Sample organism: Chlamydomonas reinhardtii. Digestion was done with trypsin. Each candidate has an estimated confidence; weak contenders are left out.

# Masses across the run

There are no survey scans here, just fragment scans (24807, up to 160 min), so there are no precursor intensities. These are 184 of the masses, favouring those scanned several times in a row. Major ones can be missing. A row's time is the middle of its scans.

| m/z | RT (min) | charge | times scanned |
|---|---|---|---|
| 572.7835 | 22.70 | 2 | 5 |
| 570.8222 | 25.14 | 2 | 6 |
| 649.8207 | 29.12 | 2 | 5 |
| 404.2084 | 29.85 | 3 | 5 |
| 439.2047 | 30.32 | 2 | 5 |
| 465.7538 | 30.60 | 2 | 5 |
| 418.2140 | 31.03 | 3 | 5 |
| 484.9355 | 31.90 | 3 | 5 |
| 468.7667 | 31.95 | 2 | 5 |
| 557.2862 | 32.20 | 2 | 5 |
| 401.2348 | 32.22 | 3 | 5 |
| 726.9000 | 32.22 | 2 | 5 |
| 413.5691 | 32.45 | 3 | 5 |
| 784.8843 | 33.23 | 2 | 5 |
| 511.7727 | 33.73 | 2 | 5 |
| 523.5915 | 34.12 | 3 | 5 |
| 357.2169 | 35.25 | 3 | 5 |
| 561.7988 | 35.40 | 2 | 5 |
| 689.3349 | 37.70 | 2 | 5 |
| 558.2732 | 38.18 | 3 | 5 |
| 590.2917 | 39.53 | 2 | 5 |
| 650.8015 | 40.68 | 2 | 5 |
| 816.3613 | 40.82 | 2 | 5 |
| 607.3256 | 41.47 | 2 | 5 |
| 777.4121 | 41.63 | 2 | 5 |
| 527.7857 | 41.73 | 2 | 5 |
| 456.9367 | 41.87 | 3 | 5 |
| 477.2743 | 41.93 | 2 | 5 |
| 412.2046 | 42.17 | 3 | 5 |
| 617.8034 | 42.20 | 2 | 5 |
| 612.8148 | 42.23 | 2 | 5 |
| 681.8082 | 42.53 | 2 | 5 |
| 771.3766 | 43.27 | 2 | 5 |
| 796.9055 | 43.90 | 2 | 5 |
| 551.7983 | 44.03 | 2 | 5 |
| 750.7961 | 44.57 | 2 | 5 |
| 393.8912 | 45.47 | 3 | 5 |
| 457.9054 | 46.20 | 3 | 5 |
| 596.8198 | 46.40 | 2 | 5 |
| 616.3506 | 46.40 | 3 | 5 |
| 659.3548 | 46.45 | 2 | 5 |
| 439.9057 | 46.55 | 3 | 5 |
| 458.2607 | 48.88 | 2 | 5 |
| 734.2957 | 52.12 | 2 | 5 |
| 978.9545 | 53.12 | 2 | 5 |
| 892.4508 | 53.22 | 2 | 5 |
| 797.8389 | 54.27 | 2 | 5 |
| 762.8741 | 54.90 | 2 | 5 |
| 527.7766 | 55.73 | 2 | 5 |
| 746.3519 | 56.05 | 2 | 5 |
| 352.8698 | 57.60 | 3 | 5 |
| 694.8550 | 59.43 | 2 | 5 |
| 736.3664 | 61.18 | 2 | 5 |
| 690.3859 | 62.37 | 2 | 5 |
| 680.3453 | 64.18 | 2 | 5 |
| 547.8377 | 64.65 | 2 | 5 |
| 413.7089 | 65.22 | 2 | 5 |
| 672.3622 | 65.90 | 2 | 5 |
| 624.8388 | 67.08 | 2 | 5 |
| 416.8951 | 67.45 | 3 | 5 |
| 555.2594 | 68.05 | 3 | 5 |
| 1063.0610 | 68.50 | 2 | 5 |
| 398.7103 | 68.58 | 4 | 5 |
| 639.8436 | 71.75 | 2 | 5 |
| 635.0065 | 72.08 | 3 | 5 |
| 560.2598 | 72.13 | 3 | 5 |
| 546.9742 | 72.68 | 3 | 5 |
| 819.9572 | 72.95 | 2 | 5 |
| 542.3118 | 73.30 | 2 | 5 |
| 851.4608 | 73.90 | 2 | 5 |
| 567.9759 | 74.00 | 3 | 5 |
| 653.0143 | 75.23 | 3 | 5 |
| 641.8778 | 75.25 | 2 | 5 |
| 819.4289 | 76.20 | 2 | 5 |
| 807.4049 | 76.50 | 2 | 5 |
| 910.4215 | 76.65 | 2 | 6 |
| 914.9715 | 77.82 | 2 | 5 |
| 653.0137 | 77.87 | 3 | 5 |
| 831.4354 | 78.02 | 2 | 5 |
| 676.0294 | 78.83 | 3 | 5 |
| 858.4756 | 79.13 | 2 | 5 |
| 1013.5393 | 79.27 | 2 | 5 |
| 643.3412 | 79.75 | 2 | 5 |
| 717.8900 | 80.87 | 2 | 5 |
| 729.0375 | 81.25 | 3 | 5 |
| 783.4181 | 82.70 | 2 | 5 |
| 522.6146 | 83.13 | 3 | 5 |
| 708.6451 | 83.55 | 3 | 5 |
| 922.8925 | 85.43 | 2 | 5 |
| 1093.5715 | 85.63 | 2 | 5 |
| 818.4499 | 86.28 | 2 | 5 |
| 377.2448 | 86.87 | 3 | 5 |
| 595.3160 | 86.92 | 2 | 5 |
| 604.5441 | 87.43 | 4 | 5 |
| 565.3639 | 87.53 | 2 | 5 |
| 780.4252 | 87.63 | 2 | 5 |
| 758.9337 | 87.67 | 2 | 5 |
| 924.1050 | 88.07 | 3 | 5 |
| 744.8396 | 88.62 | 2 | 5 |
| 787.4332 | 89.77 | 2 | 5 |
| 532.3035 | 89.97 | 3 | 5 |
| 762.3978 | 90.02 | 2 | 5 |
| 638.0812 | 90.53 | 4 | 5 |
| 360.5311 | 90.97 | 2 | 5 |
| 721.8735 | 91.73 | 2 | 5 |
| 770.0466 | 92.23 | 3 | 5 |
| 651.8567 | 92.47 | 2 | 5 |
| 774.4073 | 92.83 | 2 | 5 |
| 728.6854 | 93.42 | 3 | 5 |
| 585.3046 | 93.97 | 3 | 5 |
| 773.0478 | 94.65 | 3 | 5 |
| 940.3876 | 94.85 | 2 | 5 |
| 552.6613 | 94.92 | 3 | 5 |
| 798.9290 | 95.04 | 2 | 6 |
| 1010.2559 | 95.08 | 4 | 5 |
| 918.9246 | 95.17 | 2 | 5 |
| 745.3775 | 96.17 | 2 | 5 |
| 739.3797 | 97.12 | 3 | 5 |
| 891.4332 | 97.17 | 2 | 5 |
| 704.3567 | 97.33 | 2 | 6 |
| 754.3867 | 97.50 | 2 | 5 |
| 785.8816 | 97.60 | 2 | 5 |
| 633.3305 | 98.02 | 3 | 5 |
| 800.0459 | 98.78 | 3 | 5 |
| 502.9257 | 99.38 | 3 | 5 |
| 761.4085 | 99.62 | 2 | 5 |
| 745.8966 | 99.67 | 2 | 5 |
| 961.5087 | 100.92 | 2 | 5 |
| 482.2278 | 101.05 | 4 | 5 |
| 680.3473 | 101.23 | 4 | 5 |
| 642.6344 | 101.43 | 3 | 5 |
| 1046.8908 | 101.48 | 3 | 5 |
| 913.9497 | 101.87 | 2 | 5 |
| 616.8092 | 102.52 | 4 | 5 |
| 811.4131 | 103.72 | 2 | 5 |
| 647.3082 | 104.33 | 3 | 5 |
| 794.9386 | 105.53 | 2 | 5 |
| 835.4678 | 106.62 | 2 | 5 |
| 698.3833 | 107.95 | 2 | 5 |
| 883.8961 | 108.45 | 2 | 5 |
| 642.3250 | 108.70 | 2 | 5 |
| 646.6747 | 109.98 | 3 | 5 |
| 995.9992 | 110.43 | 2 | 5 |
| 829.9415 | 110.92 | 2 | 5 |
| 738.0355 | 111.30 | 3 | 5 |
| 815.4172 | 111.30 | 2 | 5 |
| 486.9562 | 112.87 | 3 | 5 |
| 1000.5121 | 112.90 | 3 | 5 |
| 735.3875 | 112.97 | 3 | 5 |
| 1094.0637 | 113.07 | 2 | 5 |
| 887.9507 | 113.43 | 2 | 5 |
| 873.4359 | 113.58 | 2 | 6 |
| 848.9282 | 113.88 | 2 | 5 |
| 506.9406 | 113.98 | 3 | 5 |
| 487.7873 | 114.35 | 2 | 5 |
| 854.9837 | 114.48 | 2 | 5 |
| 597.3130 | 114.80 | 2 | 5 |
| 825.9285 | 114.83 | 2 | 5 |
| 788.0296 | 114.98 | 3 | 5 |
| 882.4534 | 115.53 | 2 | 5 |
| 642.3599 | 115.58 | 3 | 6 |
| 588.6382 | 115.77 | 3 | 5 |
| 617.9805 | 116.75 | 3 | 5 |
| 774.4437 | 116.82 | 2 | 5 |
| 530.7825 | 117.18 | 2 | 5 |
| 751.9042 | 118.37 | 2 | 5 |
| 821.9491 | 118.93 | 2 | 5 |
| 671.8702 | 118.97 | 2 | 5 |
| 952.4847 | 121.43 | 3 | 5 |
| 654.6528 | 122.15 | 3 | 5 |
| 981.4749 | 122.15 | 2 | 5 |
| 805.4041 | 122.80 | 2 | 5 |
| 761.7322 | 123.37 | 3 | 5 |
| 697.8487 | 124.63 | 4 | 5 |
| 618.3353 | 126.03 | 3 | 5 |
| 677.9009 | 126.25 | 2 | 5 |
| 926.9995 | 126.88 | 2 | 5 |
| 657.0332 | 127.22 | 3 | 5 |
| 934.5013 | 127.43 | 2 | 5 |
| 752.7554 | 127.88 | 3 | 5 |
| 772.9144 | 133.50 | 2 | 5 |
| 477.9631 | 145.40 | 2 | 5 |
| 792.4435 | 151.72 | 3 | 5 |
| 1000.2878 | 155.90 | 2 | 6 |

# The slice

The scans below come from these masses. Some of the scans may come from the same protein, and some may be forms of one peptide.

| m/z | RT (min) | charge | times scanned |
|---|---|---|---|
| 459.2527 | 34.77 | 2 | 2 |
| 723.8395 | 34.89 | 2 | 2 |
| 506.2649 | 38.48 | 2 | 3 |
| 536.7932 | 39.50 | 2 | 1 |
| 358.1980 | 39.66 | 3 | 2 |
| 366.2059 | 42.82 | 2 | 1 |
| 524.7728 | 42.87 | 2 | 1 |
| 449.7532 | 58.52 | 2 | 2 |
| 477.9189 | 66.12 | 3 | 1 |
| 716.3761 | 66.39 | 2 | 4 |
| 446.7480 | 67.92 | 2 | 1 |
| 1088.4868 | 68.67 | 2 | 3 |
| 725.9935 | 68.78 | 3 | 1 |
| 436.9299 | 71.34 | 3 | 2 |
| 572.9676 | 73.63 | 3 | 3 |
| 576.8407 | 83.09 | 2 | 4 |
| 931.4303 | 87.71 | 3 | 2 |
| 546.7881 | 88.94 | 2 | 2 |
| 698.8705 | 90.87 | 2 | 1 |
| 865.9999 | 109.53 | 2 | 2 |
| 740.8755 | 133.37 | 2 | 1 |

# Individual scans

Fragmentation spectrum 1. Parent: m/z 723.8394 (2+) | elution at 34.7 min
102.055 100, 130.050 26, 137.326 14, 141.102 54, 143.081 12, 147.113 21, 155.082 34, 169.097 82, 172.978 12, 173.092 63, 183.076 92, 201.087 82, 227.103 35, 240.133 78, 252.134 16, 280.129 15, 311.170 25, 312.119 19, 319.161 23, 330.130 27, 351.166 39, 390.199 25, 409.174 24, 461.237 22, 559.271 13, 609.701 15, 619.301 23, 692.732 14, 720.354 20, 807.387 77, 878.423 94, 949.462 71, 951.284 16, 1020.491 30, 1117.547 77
Matched peaks: 102.055 [a1] | 141.102 [int PA-CO] | 143.081 [int AA] | 147.113 [y1] | 169.097 [int PA] | 173.092 [a2] | 183.076 [b2-H2O] | 201.087 [b2] | 227.103 [int EP] | 240.133 [int PAA] | 311.170 [int PAAA] | 312.119 [b3-H2O] | 319.161 [y3] | 330.130 [b3] | 390.199 [y4] | 409.174 [b4-H2O] | 461.237 [y5] | 559.271 [y13^2] | 619.301 [y7] | 720.354 [y8] | 807.387 [y9] | 878.423 [y10] | 949.462 [y11] | 1020.491 [y12] | 1117.547 [y13]
Top candidate: EAEPAAASTSAAAGDK
Probability: 0.99

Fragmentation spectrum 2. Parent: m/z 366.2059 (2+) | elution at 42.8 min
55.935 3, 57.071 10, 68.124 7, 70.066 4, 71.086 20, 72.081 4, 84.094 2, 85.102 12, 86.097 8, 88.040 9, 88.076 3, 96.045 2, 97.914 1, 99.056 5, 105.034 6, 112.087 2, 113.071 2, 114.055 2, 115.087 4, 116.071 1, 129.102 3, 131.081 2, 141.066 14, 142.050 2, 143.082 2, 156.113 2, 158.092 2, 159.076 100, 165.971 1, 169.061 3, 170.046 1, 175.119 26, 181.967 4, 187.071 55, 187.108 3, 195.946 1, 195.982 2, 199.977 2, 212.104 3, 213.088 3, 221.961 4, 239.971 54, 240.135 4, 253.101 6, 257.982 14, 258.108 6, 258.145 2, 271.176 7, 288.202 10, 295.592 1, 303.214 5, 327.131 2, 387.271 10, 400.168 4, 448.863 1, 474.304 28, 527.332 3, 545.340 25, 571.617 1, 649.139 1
Matched peaks: 72.081 [immonium V] | 86.097 [immonium L/I] | 88.040 [a1] | 112.087 [immonium R-NH3] | 115.087 [int AA-CO] | 143.082 [int AA] | 158.092 [y1-NH3] | 159.076 [a2] | 169.061 [b2-H2O] | 175.119 [y1] | 187.071 [b2] | 187.108 [int SV] | 240.135 [int ASV-H2O] | 258.108 [b3] | 258.145 [int ASV] | 271.176 [y2-NH3] | 288.202 [y2] | 327.131 [b4-H2O] | 387.271 [y3] | 474.304 [y4] | 527.332 [y5-H2O] | 545.340 [y5]
Top candidate: DAASVLR
Probability: 0.80

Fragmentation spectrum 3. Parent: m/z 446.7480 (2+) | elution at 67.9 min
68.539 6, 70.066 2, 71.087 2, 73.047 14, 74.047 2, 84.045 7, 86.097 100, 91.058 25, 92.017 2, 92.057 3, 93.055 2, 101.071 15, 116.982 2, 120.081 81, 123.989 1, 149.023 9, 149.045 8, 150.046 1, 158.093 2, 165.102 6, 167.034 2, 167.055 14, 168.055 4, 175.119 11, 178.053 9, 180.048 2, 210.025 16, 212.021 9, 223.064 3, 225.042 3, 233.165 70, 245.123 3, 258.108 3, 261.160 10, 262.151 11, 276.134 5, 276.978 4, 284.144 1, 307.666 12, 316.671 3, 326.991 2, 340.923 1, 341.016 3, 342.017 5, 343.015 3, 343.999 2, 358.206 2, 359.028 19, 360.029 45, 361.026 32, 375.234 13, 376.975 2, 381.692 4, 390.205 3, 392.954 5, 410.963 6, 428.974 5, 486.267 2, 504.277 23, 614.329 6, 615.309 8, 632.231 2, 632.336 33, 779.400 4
Matched peaks: 84.045 [immonium E-H2O] | 86.097 [immonium L/I] | 101.071 [immonium Q] | 120.081 [immonium F] | 158.093 [y1-NH3] | 175.119 [y1] | 233.165 [a2] | 245.123 [y2-NH3] | 258.108 [int QE] | 261.160 [b2] | 262.151 [y2] | 276.134 [int FQ] | 307.666 [y5-H2O^2] | 316.671 [y5^2] | 358.206 [y3-NH3] | 375.234 [y3] | 381.692 [y6-NH3^2] | 390.205 [y6^2] | 486.267 [y4-H2O] | 504.277 [y4] | 615.309 [y5-NH3] | 632.336 [y5] | 779.400 [y6]
Top candidate: LFQELSR
Probability: 0.99

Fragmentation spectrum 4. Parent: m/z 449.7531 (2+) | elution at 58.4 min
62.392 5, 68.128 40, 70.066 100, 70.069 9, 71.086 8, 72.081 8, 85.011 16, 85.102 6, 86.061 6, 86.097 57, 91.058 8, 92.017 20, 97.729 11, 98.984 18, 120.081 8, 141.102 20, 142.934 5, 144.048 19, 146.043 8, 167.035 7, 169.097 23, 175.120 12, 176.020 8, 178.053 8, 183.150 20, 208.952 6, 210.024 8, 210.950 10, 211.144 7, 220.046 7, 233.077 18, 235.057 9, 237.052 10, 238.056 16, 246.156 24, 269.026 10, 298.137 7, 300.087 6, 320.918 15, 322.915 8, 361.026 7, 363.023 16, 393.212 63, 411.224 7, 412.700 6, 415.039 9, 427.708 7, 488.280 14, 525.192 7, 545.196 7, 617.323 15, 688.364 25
Matched peaks: 70.066 [immonium P] | 86.097 [immonium L/I] | 141.102 [int PA-CO] | 169.097 [int PA] | 175.120 [y1] | 183.150 [a2] | 211.144 [b2] | 246.156 [y2] | 298.137 [int PAE] | 393.212 [y7^2] | 411.224 [b4] | 488.280 [y4] | 617.323 [y5] | 688.364 [y6]
Top candidate: LPAELEAR
Probability: 0.99

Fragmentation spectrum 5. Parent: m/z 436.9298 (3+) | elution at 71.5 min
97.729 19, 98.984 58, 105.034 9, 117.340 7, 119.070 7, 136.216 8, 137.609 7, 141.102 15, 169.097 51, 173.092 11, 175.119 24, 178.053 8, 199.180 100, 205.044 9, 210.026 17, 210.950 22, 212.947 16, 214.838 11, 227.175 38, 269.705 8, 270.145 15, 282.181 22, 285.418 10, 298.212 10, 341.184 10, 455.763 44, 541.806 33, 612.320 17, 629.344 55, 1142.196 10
Matched peaks: 141.102 [int PA-CO] | 169.097 [int PA] | 173.092 [int AT] | 175.119 [y1] | 199.180 [a2] | 227.175 [b2] | 270.145 [int ATP] | 282.181 [int PAL] | 298.212 [b3] | 341.184 [int ATPA] | 455.763 [y9^2] | 541.806 [y11^2] | 612.320 [y6-NH3] | 629.344 [y6]
Top candidate: LLATPALPGSGRR
Probability: 0.90

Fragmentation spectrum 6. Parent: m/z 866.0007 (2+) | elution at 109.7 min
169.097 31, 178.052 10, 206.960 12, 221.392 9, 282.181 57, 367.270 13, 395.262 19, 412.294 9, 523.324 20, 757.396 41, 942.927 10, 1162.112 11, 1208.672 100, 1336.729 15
Matched peaks: 169.097 [b2] | 282.181 [b3] | 367.270 [a4] | 395.262 [b4] | 523.324 [b5] | 757.396 [y9] | 1208.672 [y13] | 1336.729 [y14]
Top candidate: PALLQPLLQPAGSGAAAR
Probability: 0.90

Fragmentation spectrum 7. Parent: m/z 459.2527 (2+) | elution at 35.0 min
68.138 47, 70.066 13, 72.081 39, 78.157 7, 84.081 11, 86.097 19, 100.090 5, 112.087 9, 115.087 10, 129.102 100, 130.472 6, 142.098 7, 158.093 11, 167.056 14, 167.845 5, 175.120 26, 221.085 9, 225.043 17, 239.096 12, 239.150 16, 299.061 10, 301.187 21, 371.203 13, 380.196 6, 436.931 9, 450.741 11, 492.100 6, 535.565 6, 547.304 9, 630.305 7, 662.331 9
Matched peaks: 72.081 [immonium V] | 86.097 [immonium L/I] | 112.087 [immonium R-NH3] | 158.093 [y1-NH3] | 175.120 [y1] | 239.150 [b2-NH3] | 371.203 [b3] | 450.741 [p-NH3^2] | 547.304 [y4] | 630.305 [b5] | 662.331 [y5]
Top candidate: VRDMQLR
Probability: 0.80

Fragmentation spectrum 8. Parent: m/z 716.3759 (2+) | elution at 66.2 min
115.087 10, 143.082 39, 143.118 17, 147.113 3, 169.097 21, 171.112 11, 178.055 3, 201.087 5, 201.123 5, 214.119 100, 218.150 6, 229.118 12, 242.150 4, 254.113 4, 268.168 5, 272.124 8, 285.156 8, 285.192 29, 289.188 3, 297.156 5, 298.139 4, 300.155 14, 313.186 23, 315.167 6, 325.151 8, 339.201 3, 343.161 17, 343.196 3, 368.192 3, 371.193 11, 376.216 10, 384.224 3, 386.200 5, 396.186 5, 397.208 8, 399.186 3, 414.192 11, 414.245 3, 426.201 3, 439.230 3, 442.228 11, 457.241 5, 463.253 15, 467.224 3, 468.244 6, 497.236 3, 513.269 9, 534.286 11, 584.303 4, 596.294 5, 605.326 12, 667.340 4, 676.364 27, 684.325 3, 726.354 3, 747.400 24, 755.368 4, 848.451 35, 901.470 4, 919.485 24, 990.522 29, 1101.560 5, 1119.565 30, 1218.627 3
Matched peaks: 115.087 [a2] | 143.082 [b2] | 143.118 [int AV-CO] | 147.113 [y1] | 171.112 [int AV] | 201.087 [int EA] | 201.123 [y2-NH3] | 214.119 [b3] | 218.150 [y2] | 229.118 [int VE] | 242.150 [int AAV] | 254.113 [int EAA-H2O] | 272.124 [int EAA] | 285.156 [int AAAA] | 285.192 [a4] | 289.188 [y3] | 300.155 [int AVE] | 313.186 [b4] | 315.167 [int AATA] | 371.193 [int AAVE] | 376.216 [y4] | 442.228 [b5] | 463.253 [y5] | 513.269 [b6] | 534.286 [y6] | 584.303 [b7] | 605.326 [y7] | 667.340 [b8-H2O] | 676.364 [y8] | 747.400 [y9] | 848.451 [y10] | 901.470 [y11-H2O] | 919.485 [y11] | 990.522 [y12] | 1101.560 [y13-H2O] | 1119.565 [y13] | 1218.627 [y14]
Top candidate: AAAVEAATAAAASSAAK
Probability: 0.99

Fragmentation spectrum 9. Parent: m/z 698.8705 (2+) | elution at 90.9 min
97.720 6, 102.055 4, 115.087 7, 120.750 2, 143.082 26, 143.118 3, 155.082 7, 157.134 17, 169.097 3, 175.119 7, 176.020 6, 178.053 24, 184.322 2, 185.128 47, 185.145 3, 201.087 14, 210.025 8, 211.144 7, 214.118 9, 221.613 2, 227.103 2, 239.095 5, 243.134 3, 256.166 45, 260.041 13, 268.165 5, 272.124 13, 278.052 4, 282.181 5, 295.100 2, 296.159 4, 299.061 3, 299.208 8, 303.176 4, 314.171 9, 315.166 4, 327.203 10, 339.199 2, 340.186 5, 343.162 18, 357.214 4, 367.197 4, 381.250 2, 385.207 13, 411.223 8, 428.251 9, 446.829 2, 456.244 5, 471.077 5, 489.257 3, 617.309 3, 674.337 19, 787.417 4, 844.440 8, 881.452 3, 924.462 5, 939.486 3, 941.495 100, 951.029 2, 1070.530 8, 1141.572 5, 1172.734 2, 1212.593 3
Matched peaks: 102.055 [immonium E] | 115.087 [int AA-CO] | 143.082 [int AA] | 155.082 [int PG] | 157.134 [a2] | 175.119 [y1] | 185.128 [b2] | 201.087 [int AE] | 214.118 [int AAA] | 227.103 [int EP] | 256.166 [b3] | 268.165 [int PGL] | 272.124 [int AAE] | 299.208 [a4] | 303.176 [y3] | 327.203 [b4] | 343.162 [int AAAE] | 428.251 [a5] | 456.244 [b5] | 489.257 [y4] | 617.309 [y6] | 674.337 [y7] | 787.417 [y8] | 844.440 [y9] | 924.462 [y10-NH3] | 941.495 [y10] | 1070.530 [y11] | 1141.572 [y12] | 1212.593 [y13]
Top candidate: LAAAEPGLGGAWGAR
Probability: 0.99

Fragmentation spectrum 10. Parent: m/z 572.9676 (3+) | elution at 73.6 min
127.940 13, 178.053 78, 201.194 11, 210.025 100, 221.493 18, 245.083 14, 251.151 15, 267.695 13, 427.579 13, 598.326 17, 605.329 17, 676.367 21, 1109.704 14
Against scan 8, this peptide measures about 285.14 Da heavier. Shared peaks include scan 8's y7 and y8. Moved by the same mass: scan 8's b4 to 598.326 (b6 here).
Matched peaks: 598.326 [b6] | 605.329 [y7] | 676.367 [y8]
Top candidate: ERAAAVEAATAAAASSAAK
Probability: 0.60

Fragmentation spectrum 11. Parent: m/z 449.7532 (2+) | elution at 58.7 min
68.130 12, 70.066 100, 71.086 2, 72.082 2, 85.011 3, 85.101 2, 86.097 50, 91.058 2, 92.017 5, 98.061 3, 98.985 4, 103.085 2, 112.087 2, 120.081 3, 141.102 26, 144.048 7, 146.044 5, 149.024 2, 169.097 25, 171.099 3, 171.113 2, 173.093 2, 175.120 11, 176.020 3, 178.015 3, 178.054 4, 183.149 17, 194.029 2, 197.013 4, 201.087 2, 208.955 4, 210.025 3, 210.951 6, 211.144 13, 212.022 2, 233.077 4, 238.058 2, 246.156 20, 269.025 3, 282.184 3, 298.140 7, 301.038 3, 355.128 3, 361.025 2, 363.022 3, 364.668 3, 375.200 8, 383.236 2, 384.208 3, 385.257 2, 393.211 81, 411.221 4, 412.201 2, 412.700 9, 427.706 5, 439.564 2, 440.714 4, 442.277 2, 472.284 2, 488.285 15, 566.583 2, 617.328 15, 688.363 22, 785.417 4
Same precursor as scan 4 and at about the same time. Shared peaks include scan 4's b2, b4, y1, y2, y4, y5, y6 and y7^2.
Matched peaks: 70.066 [immonium P] | 86.097 [immonium L/I] | 112.087 [immonium R-NH3] | 141.102 [int PA-CO] | 169.097 [int PA] | 173.093 [int AE-CO] | 175.120 [y1] | 183.149 [a2] | 201.087 [int AE] | 211.144 [b2] | 246.156 [y2] | 282.184 [b3] | 298.140 [int PAE] | 375.200 [y3] | 384.208 [y7-H2O^2] | 393.211 [y7^2] | 411.221 [b4] | 488.285 [y4] | 617.328 [y5] | 688.363 [y6] | 785.417 [y7]
Top candidate: LPAELEAR
Probability: 0.99

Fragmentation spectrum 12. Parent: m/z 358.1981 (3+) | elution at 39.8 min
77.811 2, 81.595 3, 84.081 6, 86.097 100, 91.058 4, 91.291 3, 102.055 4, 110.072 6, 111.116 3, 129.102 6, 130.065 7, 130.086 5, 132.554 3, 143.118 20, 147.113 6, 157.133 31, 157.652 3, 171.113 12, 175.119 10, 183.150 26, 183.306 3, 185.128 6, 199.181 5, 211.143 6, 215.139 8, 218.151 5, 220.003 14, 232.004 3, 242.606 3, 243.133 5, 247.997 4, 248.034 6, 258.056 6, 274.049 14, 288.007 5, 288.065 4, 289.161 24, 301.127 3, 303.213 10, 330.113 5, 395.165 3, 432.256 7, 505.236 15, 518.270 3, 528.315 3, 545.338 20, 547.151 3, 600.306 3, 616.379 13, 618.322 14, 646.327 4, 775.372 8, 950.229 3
Matched peaks: 84.081 [immonium K-NH3] | 86.097 [immonium L/I] | 102.055 [immonium E] | 110.072 [immonium H] | 129.102 [y1-H2O] | 130.086 [y1-NH3] | 147.113 [y1] | 157.133 [a2] | 185.128 [b2] | 218.151 [y2] | 395.165 [int EQH] | 518.270 [y4] | 646.327 [y5] | 775.372 [y6]
Top candidate: ALIEQHYAK
Probability: 0.99

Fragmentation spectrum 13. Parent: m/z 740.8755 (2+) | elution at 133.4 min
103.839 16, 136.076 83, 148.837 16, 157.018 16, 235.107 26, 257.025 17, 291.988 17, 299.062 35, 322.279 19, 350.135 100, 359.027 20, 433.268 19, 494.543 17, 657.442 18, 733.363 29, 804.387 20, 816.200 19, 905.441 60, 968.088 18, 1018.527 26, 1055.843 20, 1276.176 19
Matched peaks: 136.076 [immonium Y] | 235.107 [b2] | 350.135 [b3] | 733.363 [y6] | 804.387 [y7] | 905.441 [y8] | 1018.527 [y9]
Top candidate: YADLLTAWETAAR
Probability: 0.99

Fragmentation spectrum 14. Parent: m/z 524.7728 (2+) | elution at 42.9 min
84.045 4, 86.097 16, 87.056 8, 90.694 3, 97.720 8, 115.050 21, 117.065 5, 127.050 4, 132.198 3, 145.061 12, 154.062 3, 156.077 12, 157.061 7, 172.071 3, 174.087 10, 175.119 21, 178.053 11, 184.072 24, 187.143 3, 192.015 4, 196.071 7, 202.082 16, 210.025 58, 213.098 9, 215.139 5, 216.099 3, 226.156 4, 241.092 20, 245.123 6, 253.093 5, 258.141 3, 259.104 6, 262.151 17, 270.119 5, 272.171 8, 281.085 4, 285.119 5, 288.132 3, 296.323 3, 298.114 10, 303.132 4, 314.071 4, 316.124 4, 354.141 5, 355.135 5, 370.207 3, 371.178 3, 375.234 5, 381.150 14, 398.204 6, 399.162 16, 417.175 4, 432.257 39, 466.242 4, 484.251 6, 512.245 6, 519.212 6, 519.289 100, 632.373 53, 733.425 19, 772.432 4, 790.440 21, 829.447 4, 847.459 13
Matched peaks: 86.097 [immonium L/I] | 87.056 [a2] | 115.050 [b2] | 117.065 [int GS-CO] | 127.050 [int GS-H2O] | 145.061 [int GS] | 174.087 [a3] | 175.119 [y1] | 184.072 [b3-H2O] | 187.143 [int TI-CO] | 202.082 [b3] | 215.139 [int TI] | 216.099 [int GGT] | 241.092 [b4-H2O] | 245.123 [y2-NH3] | 259.104 [b4] | 262.151 [y2] | 288.132 [a5] | 298.114 [b5-H2O] | 303.132 [int SGGT] | 316.124 [b5] | 375.234 [y3] | 399.162 [b6-H2O] | 417.175 [b6] | 432.257 [y4] | 512.245 [b7-H2O] | 519.289 [y5] | 632.373 [y6] | 733.425 [y7] | 772.432 [y8-H2O] | 790.440 [y8] | 829.447 [y9-H2O] | 847.459 [y9]
Top candidate: GGSGGTISGLSR
Probability: 0.99

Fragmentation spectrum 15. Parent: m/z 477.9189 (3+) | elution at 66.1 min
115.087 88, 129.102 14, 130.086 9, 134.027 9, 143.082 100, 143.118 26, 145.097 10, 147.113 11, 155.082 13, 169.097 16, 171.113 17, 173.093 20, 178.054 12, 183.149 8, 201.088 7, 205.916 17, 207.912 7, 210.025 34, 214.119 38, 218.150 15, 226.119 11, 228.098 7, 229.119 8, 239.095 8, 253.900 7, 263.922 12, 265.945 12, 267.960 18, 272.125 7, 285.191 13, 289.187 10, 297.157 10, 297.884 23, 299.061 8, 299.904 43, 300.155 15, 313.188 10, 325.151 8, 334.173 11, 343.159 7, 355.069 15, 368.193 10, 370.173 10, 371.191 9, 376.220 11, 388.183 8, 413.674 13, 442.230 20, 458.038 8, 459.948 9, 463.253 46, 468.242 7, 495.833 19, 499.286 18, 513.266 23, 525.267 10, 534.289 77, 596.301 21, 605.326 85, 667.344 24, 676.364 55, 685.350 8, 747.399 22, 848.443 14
Same neutral mass as scan 8, in a different charge state and at about the same time. Shared peaks include that scan's y3, y4, y5, y6, y7, y8, y9 and y10.
Matched peaks: 115.087 [a2] | 129.102 [y1-H2O] | 130.086 [y1-NH3] | 143.082 [b2] | 143.118 [int AV-CO] | 145.097 [y3^2] | 147.113 [y1] | 155.082 [int AT-H2O] | 171.113 [int AV] | 173.093 [int AT] | 201.088 [int EA] | 214.119 [b3] | 218.150 [y2] | 229.119 [int VE] | 272.125 [int EAA] | 285.191 [a4] | 289.187 [y3] | 300.155 [int AVE] | 313.188 [b4] | 371.191 [int AAVE] | 376.220 [y4] | 442.230 [b5] | 463.253 [y5] | 513.266 [b6] | 534.289 [y6] | 605.326 [y7] | 667.344 [b8-H2O] | 676.364 [y8] | 685.350 [b8] | 747.399 [y9] | 848.443 [y10]
Top candidate: AAAVEAATAAAASSAAK
Probability: 0.99

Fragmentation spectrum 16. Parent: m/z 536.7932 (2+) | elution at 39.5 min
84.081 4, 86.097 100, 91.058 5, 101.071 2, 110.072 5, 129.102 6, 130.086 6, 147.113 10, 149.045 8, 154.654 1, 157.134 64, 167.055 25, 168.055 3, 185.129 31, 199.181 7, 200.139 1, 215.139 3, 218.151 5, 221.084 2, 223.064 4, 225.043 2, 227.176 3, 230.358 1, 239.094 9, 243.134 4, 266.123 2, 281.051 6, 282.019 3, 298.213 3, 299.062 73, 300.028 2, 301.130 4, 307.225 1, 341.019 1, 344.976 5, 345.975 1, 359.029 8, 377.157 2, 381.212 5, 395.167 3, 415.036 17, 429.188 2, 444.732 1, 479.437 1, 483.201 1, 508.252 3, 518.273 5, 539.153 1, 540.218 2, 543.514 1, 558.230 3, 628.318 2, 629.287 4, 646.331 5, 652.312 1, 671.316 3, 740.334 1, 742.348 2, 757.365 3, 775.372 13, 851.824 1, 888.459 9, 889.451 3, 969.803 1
Same neutral mass as scan 12, at another charge and at about the same time. Recurring here: scan 12's b2, y1, y2, y4, y5 and y6.
Matched peaks: 84.081 [immonium K-NH3] | 86.097 [immonium L/I] | 101.071 [immonium Q] | 110.072 [immonium H] | 129.102 [y1-H2O] | 130.086 [y1-NH3] | 147.113 [y1] | 157.134 [a2] | 185.129 [b2] | 199.181 [int LI-CO] | 200.139 [y2-H2O] | 215.139 [int IE-CO] | 218.151 [y2] | 227.176 [int LI] | 243.134 [int IE] | 266.123 [int QH] | 298.213 [b3] | 301.130 [int HY] | 377.157 [int EQH-H2O] | 381.212 [y3] | 395.167 [int EQH] | 429.188 [int QHY] | 444.732 [y7^2] | 508.252 [int IEQH] | 518.273 [y4] | 558.230 [int EQHY] | 646.331 [y5] | 757.365 [y6-H2O] | 775.372 [y6] | 888.459 [y7]
Top candidate: ALIEQHYAK
Probability: 0.99

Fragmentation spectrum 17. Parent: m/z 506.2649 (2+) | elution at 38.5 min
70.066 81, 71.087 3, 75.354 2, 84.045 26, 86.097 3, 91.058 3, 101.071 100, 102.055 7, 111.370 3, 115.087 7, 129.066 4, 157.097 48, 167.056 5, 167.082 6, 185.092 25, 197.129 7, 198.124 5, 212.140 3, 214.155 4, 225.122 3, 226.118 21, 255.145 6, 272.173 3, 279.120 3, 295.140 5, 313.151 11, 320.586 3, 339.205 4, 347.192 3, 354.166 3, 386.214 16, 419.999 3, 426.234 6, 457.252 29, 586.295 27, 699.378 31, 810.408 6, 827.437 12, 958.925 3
Matched peaks: 70.066 [immonium P] | 84.045 [immonium E-H2O] | 86.097 [immonium L/I] | 101.071 [immonium Q] | 102.055 [immonium E] | 129.066 [int AG] | 157.097 [a2] | 167.082 [b2-H2O] | 185.092 [b2] | 198.124 [int PQ-CO] | 226.118 [int PQ] | 255.145 [y2-NH3] | 272.173 [y2] | 295.140 [b3-H2O] | 313.151 [b3] | 339.205 [int PQL] | 386.214 [y4] | 426.234 [b4] | 457.252 [y5] | 586.295 [y6] | 699.378 [y7] | 810.408 [y8-NH3] | 827.437 [y8]
Top candidate: SPQLEAGGPR
Probability: 0.99

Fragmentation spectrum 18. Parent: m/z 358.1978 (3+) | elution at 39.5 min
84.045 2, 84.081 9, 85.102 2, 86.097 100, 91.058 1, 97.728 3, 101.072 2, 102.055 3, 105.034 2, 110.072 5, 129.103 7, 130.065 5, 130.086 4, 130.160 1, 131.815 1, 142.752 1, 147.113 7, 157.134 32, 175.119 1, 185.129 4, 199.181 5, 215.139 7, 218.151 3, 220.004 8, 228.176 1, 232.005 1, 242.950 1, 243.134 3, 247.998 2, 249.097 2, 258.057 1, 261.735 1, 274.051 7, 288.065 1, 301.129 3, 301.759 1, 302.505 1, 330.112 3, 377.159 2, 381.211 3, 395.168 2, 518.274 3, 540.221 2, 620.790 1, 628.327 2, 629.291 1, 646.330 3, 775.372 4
The same neutral mass as scan 16, in a different charge state and at about the same time. The peaks in common include scan 16's b2, y1, y2, y3, y4, y5 and y6.
Matched peaks: 84.045 [immonium E-H2O] | 84.081 [immonium K-NH3] | 86.097 [immonium L/I] | 101.072 [immonium Q] | 102.055 [immonium E] | 110.072 [immonium H] | 129.103 [y1-H2O] | 130.086 [y1-NH3] | 147.113 [y1] | 157.134 [a2] | 185.129 [b2] | 215.139 [int IE-CO] | 218.151 [y2] | 243.134 [int IE] | 301.129 [int HY] | 377.159 [int EQH-H2O] | 381.211 [y3] | 395.168 [int EQH] | 518.274 [y4] | 646.330 [y5] | 775.372 [y6]
Top candidate: ALIEQHYAK
Probability: 0.99

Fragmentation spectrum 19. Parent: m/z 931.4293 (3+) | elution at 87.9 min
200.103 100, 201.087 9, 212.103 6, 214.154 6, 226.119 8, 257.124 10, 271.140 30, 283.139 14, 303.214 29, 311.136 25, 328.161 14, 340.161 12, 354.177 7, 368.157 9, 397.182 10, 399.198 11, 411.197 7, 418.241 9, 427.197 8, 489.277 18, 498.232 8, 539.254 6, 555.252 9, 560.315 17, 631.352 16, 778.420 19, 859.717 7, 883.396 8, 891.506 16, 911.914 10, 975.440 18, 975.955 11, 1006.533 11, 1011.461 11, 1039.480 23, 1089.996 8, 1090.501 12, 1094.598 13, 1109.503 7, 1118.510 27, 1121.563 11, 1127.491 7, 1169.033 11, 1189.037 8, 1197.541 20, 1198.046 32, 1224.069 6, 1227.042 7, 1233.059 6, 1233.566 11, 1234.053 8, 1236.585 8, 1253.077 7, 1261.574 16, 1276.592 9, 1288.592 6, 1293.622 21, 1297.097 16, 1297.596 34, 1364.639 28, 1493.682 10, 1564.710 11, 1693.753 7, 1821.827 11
Matched peaks: 200.103 [b2] | 201.087 [int AE] | 257.124 [int QAG] | 271.140 [b3] | 303.214 [y2] | 311.136 [b4-NH3] | 328.161 [b4] | 399.198 [b5] | 418.241 [y3] | 489.277 [y4] | 539.254 [b7-H2O] | 560.315 [y5] | 631.352 [y6] | 778.420 [y7] | 883.396 [b12-NH3] | 891.506 [y8] | 975.440 [y20^2] | 1006.533 [y9] | 1039.480 [y22^2] | 1089.996 [y23^2] | 1090.501 [y23^2 13C] | 1109.503 [y24-H2O^2] | 1118.510 [y24^2] | 1121.563 [y10] | 1169.033 [y25^2] | 1189.037 [y26-NH3^2] | 1197.541 [y26^2] | 1198.046 [y26^2 13C] | 1233.059 [y27^2] | 1233.566 [y27^2 13C] | 1236.585 [y11] | 1261.574 [y28^2] | 1276.592 [y12-NH3] | 1297.097 [y29^2] | 1297.596 [y29^2 13C] | 1364.639 [y13] | 1493.682 [y14] | 1564.710 [y15] | 1693.753 [y16] | 1821.827 [y18]
Top candidate: AQAGAGTGTGAGAGAEAEAGDDDIFAAADRK
Probability: 0.99

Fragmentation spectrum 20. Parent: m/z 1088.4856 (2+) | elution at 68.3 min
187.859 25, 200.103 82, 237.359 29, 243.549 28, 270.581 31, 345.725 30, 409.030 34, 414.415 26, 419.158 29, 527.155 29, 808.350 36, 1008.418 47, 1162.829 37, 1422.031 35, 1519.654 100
Matched peaks: 200.103 [b2] | 808.350 [y8] | 1008.418 [y10] | 1519.654 [y15]
Top candidate: AQVETQPDGELAESSADDASR
Probability: 0.60

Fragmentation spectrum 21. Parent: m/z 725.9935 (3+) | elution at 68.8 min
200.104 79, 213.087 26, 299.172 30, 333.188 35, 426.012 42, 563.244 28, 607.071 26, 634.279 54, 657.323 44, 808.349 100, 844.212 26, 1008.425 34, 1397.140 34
Matched peaks: 200.104 [b2] | 213.087 [int PD] | 299.172 [b3] | 333.188 [y3] | 563.244 [y5] | 634.279 [y6] | 657.323 [b6] | 808.349 [y8] | 1008.425 [y10]
Top candidate: AQVETQPDGELAESSADDASR
Probability: 0.90

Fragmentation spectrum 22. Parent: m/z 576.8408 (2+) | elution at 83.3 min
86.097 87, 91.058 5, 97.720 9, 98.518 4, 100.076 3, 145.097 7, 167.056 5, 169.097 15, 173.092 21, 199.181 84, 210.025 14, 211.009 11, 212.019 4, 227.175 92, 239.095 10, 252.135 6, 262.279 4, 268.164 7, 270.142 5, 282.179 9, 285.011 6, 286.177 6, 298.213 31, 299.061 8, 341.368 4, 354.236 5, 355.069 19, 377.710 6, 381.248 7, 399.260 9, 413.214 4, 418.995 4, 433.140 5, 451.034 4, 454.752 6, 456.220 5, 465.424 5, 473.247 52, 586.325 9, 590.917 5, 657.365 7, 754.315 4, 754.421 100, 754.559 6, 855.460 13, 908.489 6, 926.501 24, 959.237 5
Compared with scan 5, the neutral mass is about 156.10 Da lighter. The peaks in common include that scan's b2 and b3. Shifted by that mass, divided by the ion's charge: that scan's y6 to 473.247 (y5 here), y9^2 to 377.710 (y8^2 here).
Matched peaks: 86.097 [immonium L/I] | 145.097 [int AT-CO] | 169.097 [int PA] | 173.092 [int AT] | 199.181 [a2] | 227.175 [b2] | 252.135 [int ATP-H2O] | 268.164 [int LPG] | 270.142 [int ATP] | 282.179 [int PAL] | 286.177 [int LAT] | 298.213 [b3] | 377.710 [y8^2] | 381.248 [b4-H2O] | 399.260 [b4] | 454.752 [y10-H2O^2] | 456.220 [y5-NH3] | 473.247 [y5] | 586.325 [y6] | 657.365 [y7] | 754.421 [y8] | 855.460 [y9] | 908.489 [y10-H2O] | 926.501 [y10]
Top candidate: LLATPALPGSGR
Probability: 0.99

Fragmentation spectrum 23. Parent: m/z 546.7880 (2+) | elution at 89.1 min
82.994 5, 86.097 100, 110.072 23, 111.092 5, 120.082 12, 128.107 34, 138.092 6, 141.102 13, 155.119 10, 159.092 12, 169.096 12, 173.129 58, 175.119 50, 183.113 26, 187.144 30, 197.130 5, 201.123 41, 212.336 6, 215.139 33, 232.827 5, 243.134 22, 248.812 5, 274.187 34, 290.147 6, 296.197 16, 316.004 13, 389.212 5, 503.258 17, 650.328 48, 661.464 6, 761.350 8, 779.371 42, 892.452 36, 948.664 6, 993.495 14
Matched peaks: 86.097 [immonium L/I] | 120.082 [immonium F] | 173.129 [a2] | 175.119 [y1] | 183.113 [b2-H2O] | 187.144 [int TL-CO] | 197.130 [int TL-H2O] | 201.123 [b2] | 215.139 [int TL] | 243.134 [int LE] | 290.147 [y2] | 296.197 [b3-H2O] | 389.212 [y3] | 503.258 [y4] | 650.328 [y5] | 761.350 [y6-H2O] | 779.371 [y6] | 892.452 [y7] | 993.495 [y8]
Top candidate: VTLEFNVDR
Probability: 0.99

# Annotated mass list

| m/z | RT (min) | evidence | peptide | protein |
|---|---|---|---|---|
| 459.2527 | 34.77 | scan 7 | VRDMQLR (uncertain) | Uncharacterized protein (A0A2K3CST5), if the peptide is right |
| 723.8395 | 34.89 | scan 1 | EAEPAAASTSAAAGDK | Uncharacterized protein (A0A2K3CST5) |
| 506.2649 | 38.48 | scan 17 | SPQLEAGGPR | Uncharacterized protein (A0A2K3CST5) |
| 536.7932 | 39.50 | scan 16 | ALIEQHYAK | Uncharacterized protein (A0A2K3CST5) |
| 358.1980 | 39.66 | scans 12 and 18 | ALIEQHYAK | Uncharacterized protein (A0A2K3CST5) |
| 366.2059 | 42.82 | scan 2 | DAASVLR (uncertain) | Uncharacterized protein (A0A2K3CST5), if the peptide is right |
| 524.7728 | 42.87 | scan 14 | GGSGGTISGLSR | Uncharacterized protein (A0A2K3CST5) |
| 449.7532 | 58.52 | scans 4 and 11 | LPAELEAR | Uncharacterized protein (A0A2K3CST5) |
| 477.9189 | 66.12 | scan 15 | AAAVEAATAAAASSAAK | Uncharacterized protein (A0A2K3CST5) |
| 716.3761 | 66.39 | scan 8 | AAAVEAATAAAASSAAK | Uncharacterized protein (A0A2K3CST5) |
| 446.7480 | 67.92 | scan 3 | LFQELSR | Uncharacterized protein (A0A2K3CST5) |
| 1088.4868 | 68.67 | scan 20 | AQVETQPDGELAESSADDASR (uncertain) | Uncharacterized protein (A0A2K3CST5), if the peptide is right |
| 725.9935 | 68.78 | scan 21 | AQVETQPDGELAESSADDASR | Uncharacterized protein (A0A2K3CST5) |
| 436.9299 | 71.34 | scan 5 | LLATPALPGSGRR | Uncharacterized protein (A0A2K3CST5) |
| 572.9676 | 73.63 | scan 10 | ERAAAVEAATAAAASSAAK (uncertain) | Uncharacterized protein (A0A2K3CST5), if the peptide is right |
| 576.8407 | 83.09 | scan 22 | LLATPALPGSGR | Uncharacterized protein (A0A2K3CST5) |
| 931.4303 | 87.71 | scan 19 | AQAGAGTGTGAGAGAEAEAGDDDIFAAADRK | Uncharacterized protein (A0A2K3CST5) |
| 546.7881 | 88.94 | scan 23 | VTLEFNVDR | Uncharacterized protein (A0A2K3CST5) |
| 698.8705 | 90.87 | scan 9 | LAAAEPGLGGAWGAR | Uncharacterized protein (A0A2K3CST5) |
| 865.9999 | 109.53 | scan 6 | PALLQPLLQPAGSGAAAR | Uncharacterized protein (A0A2K3CST5) |
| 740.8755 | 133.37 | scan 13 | YADLLTAWETAAR | Uncharacterized protein (A0A2K3CST5) |

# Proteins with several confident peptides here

- Scans 1, 3, 4, 5, 6, 8, 9, 11, 12, 13, 14, 15, 16, 17, 18, 19, 21, 22 and 23: 15 peptides of Uncharacterized protein (CHLRE_16g650700v5, A0A2K3CST5). These scans cover residues 38-65, 134-143, 221-267, 272-288, 297-304, 378-389, 523-535, 583-600, 632-640, 759-782 and 787-799 of its 883 residues. Scans 2, 7, 10 and 20 may belong here too.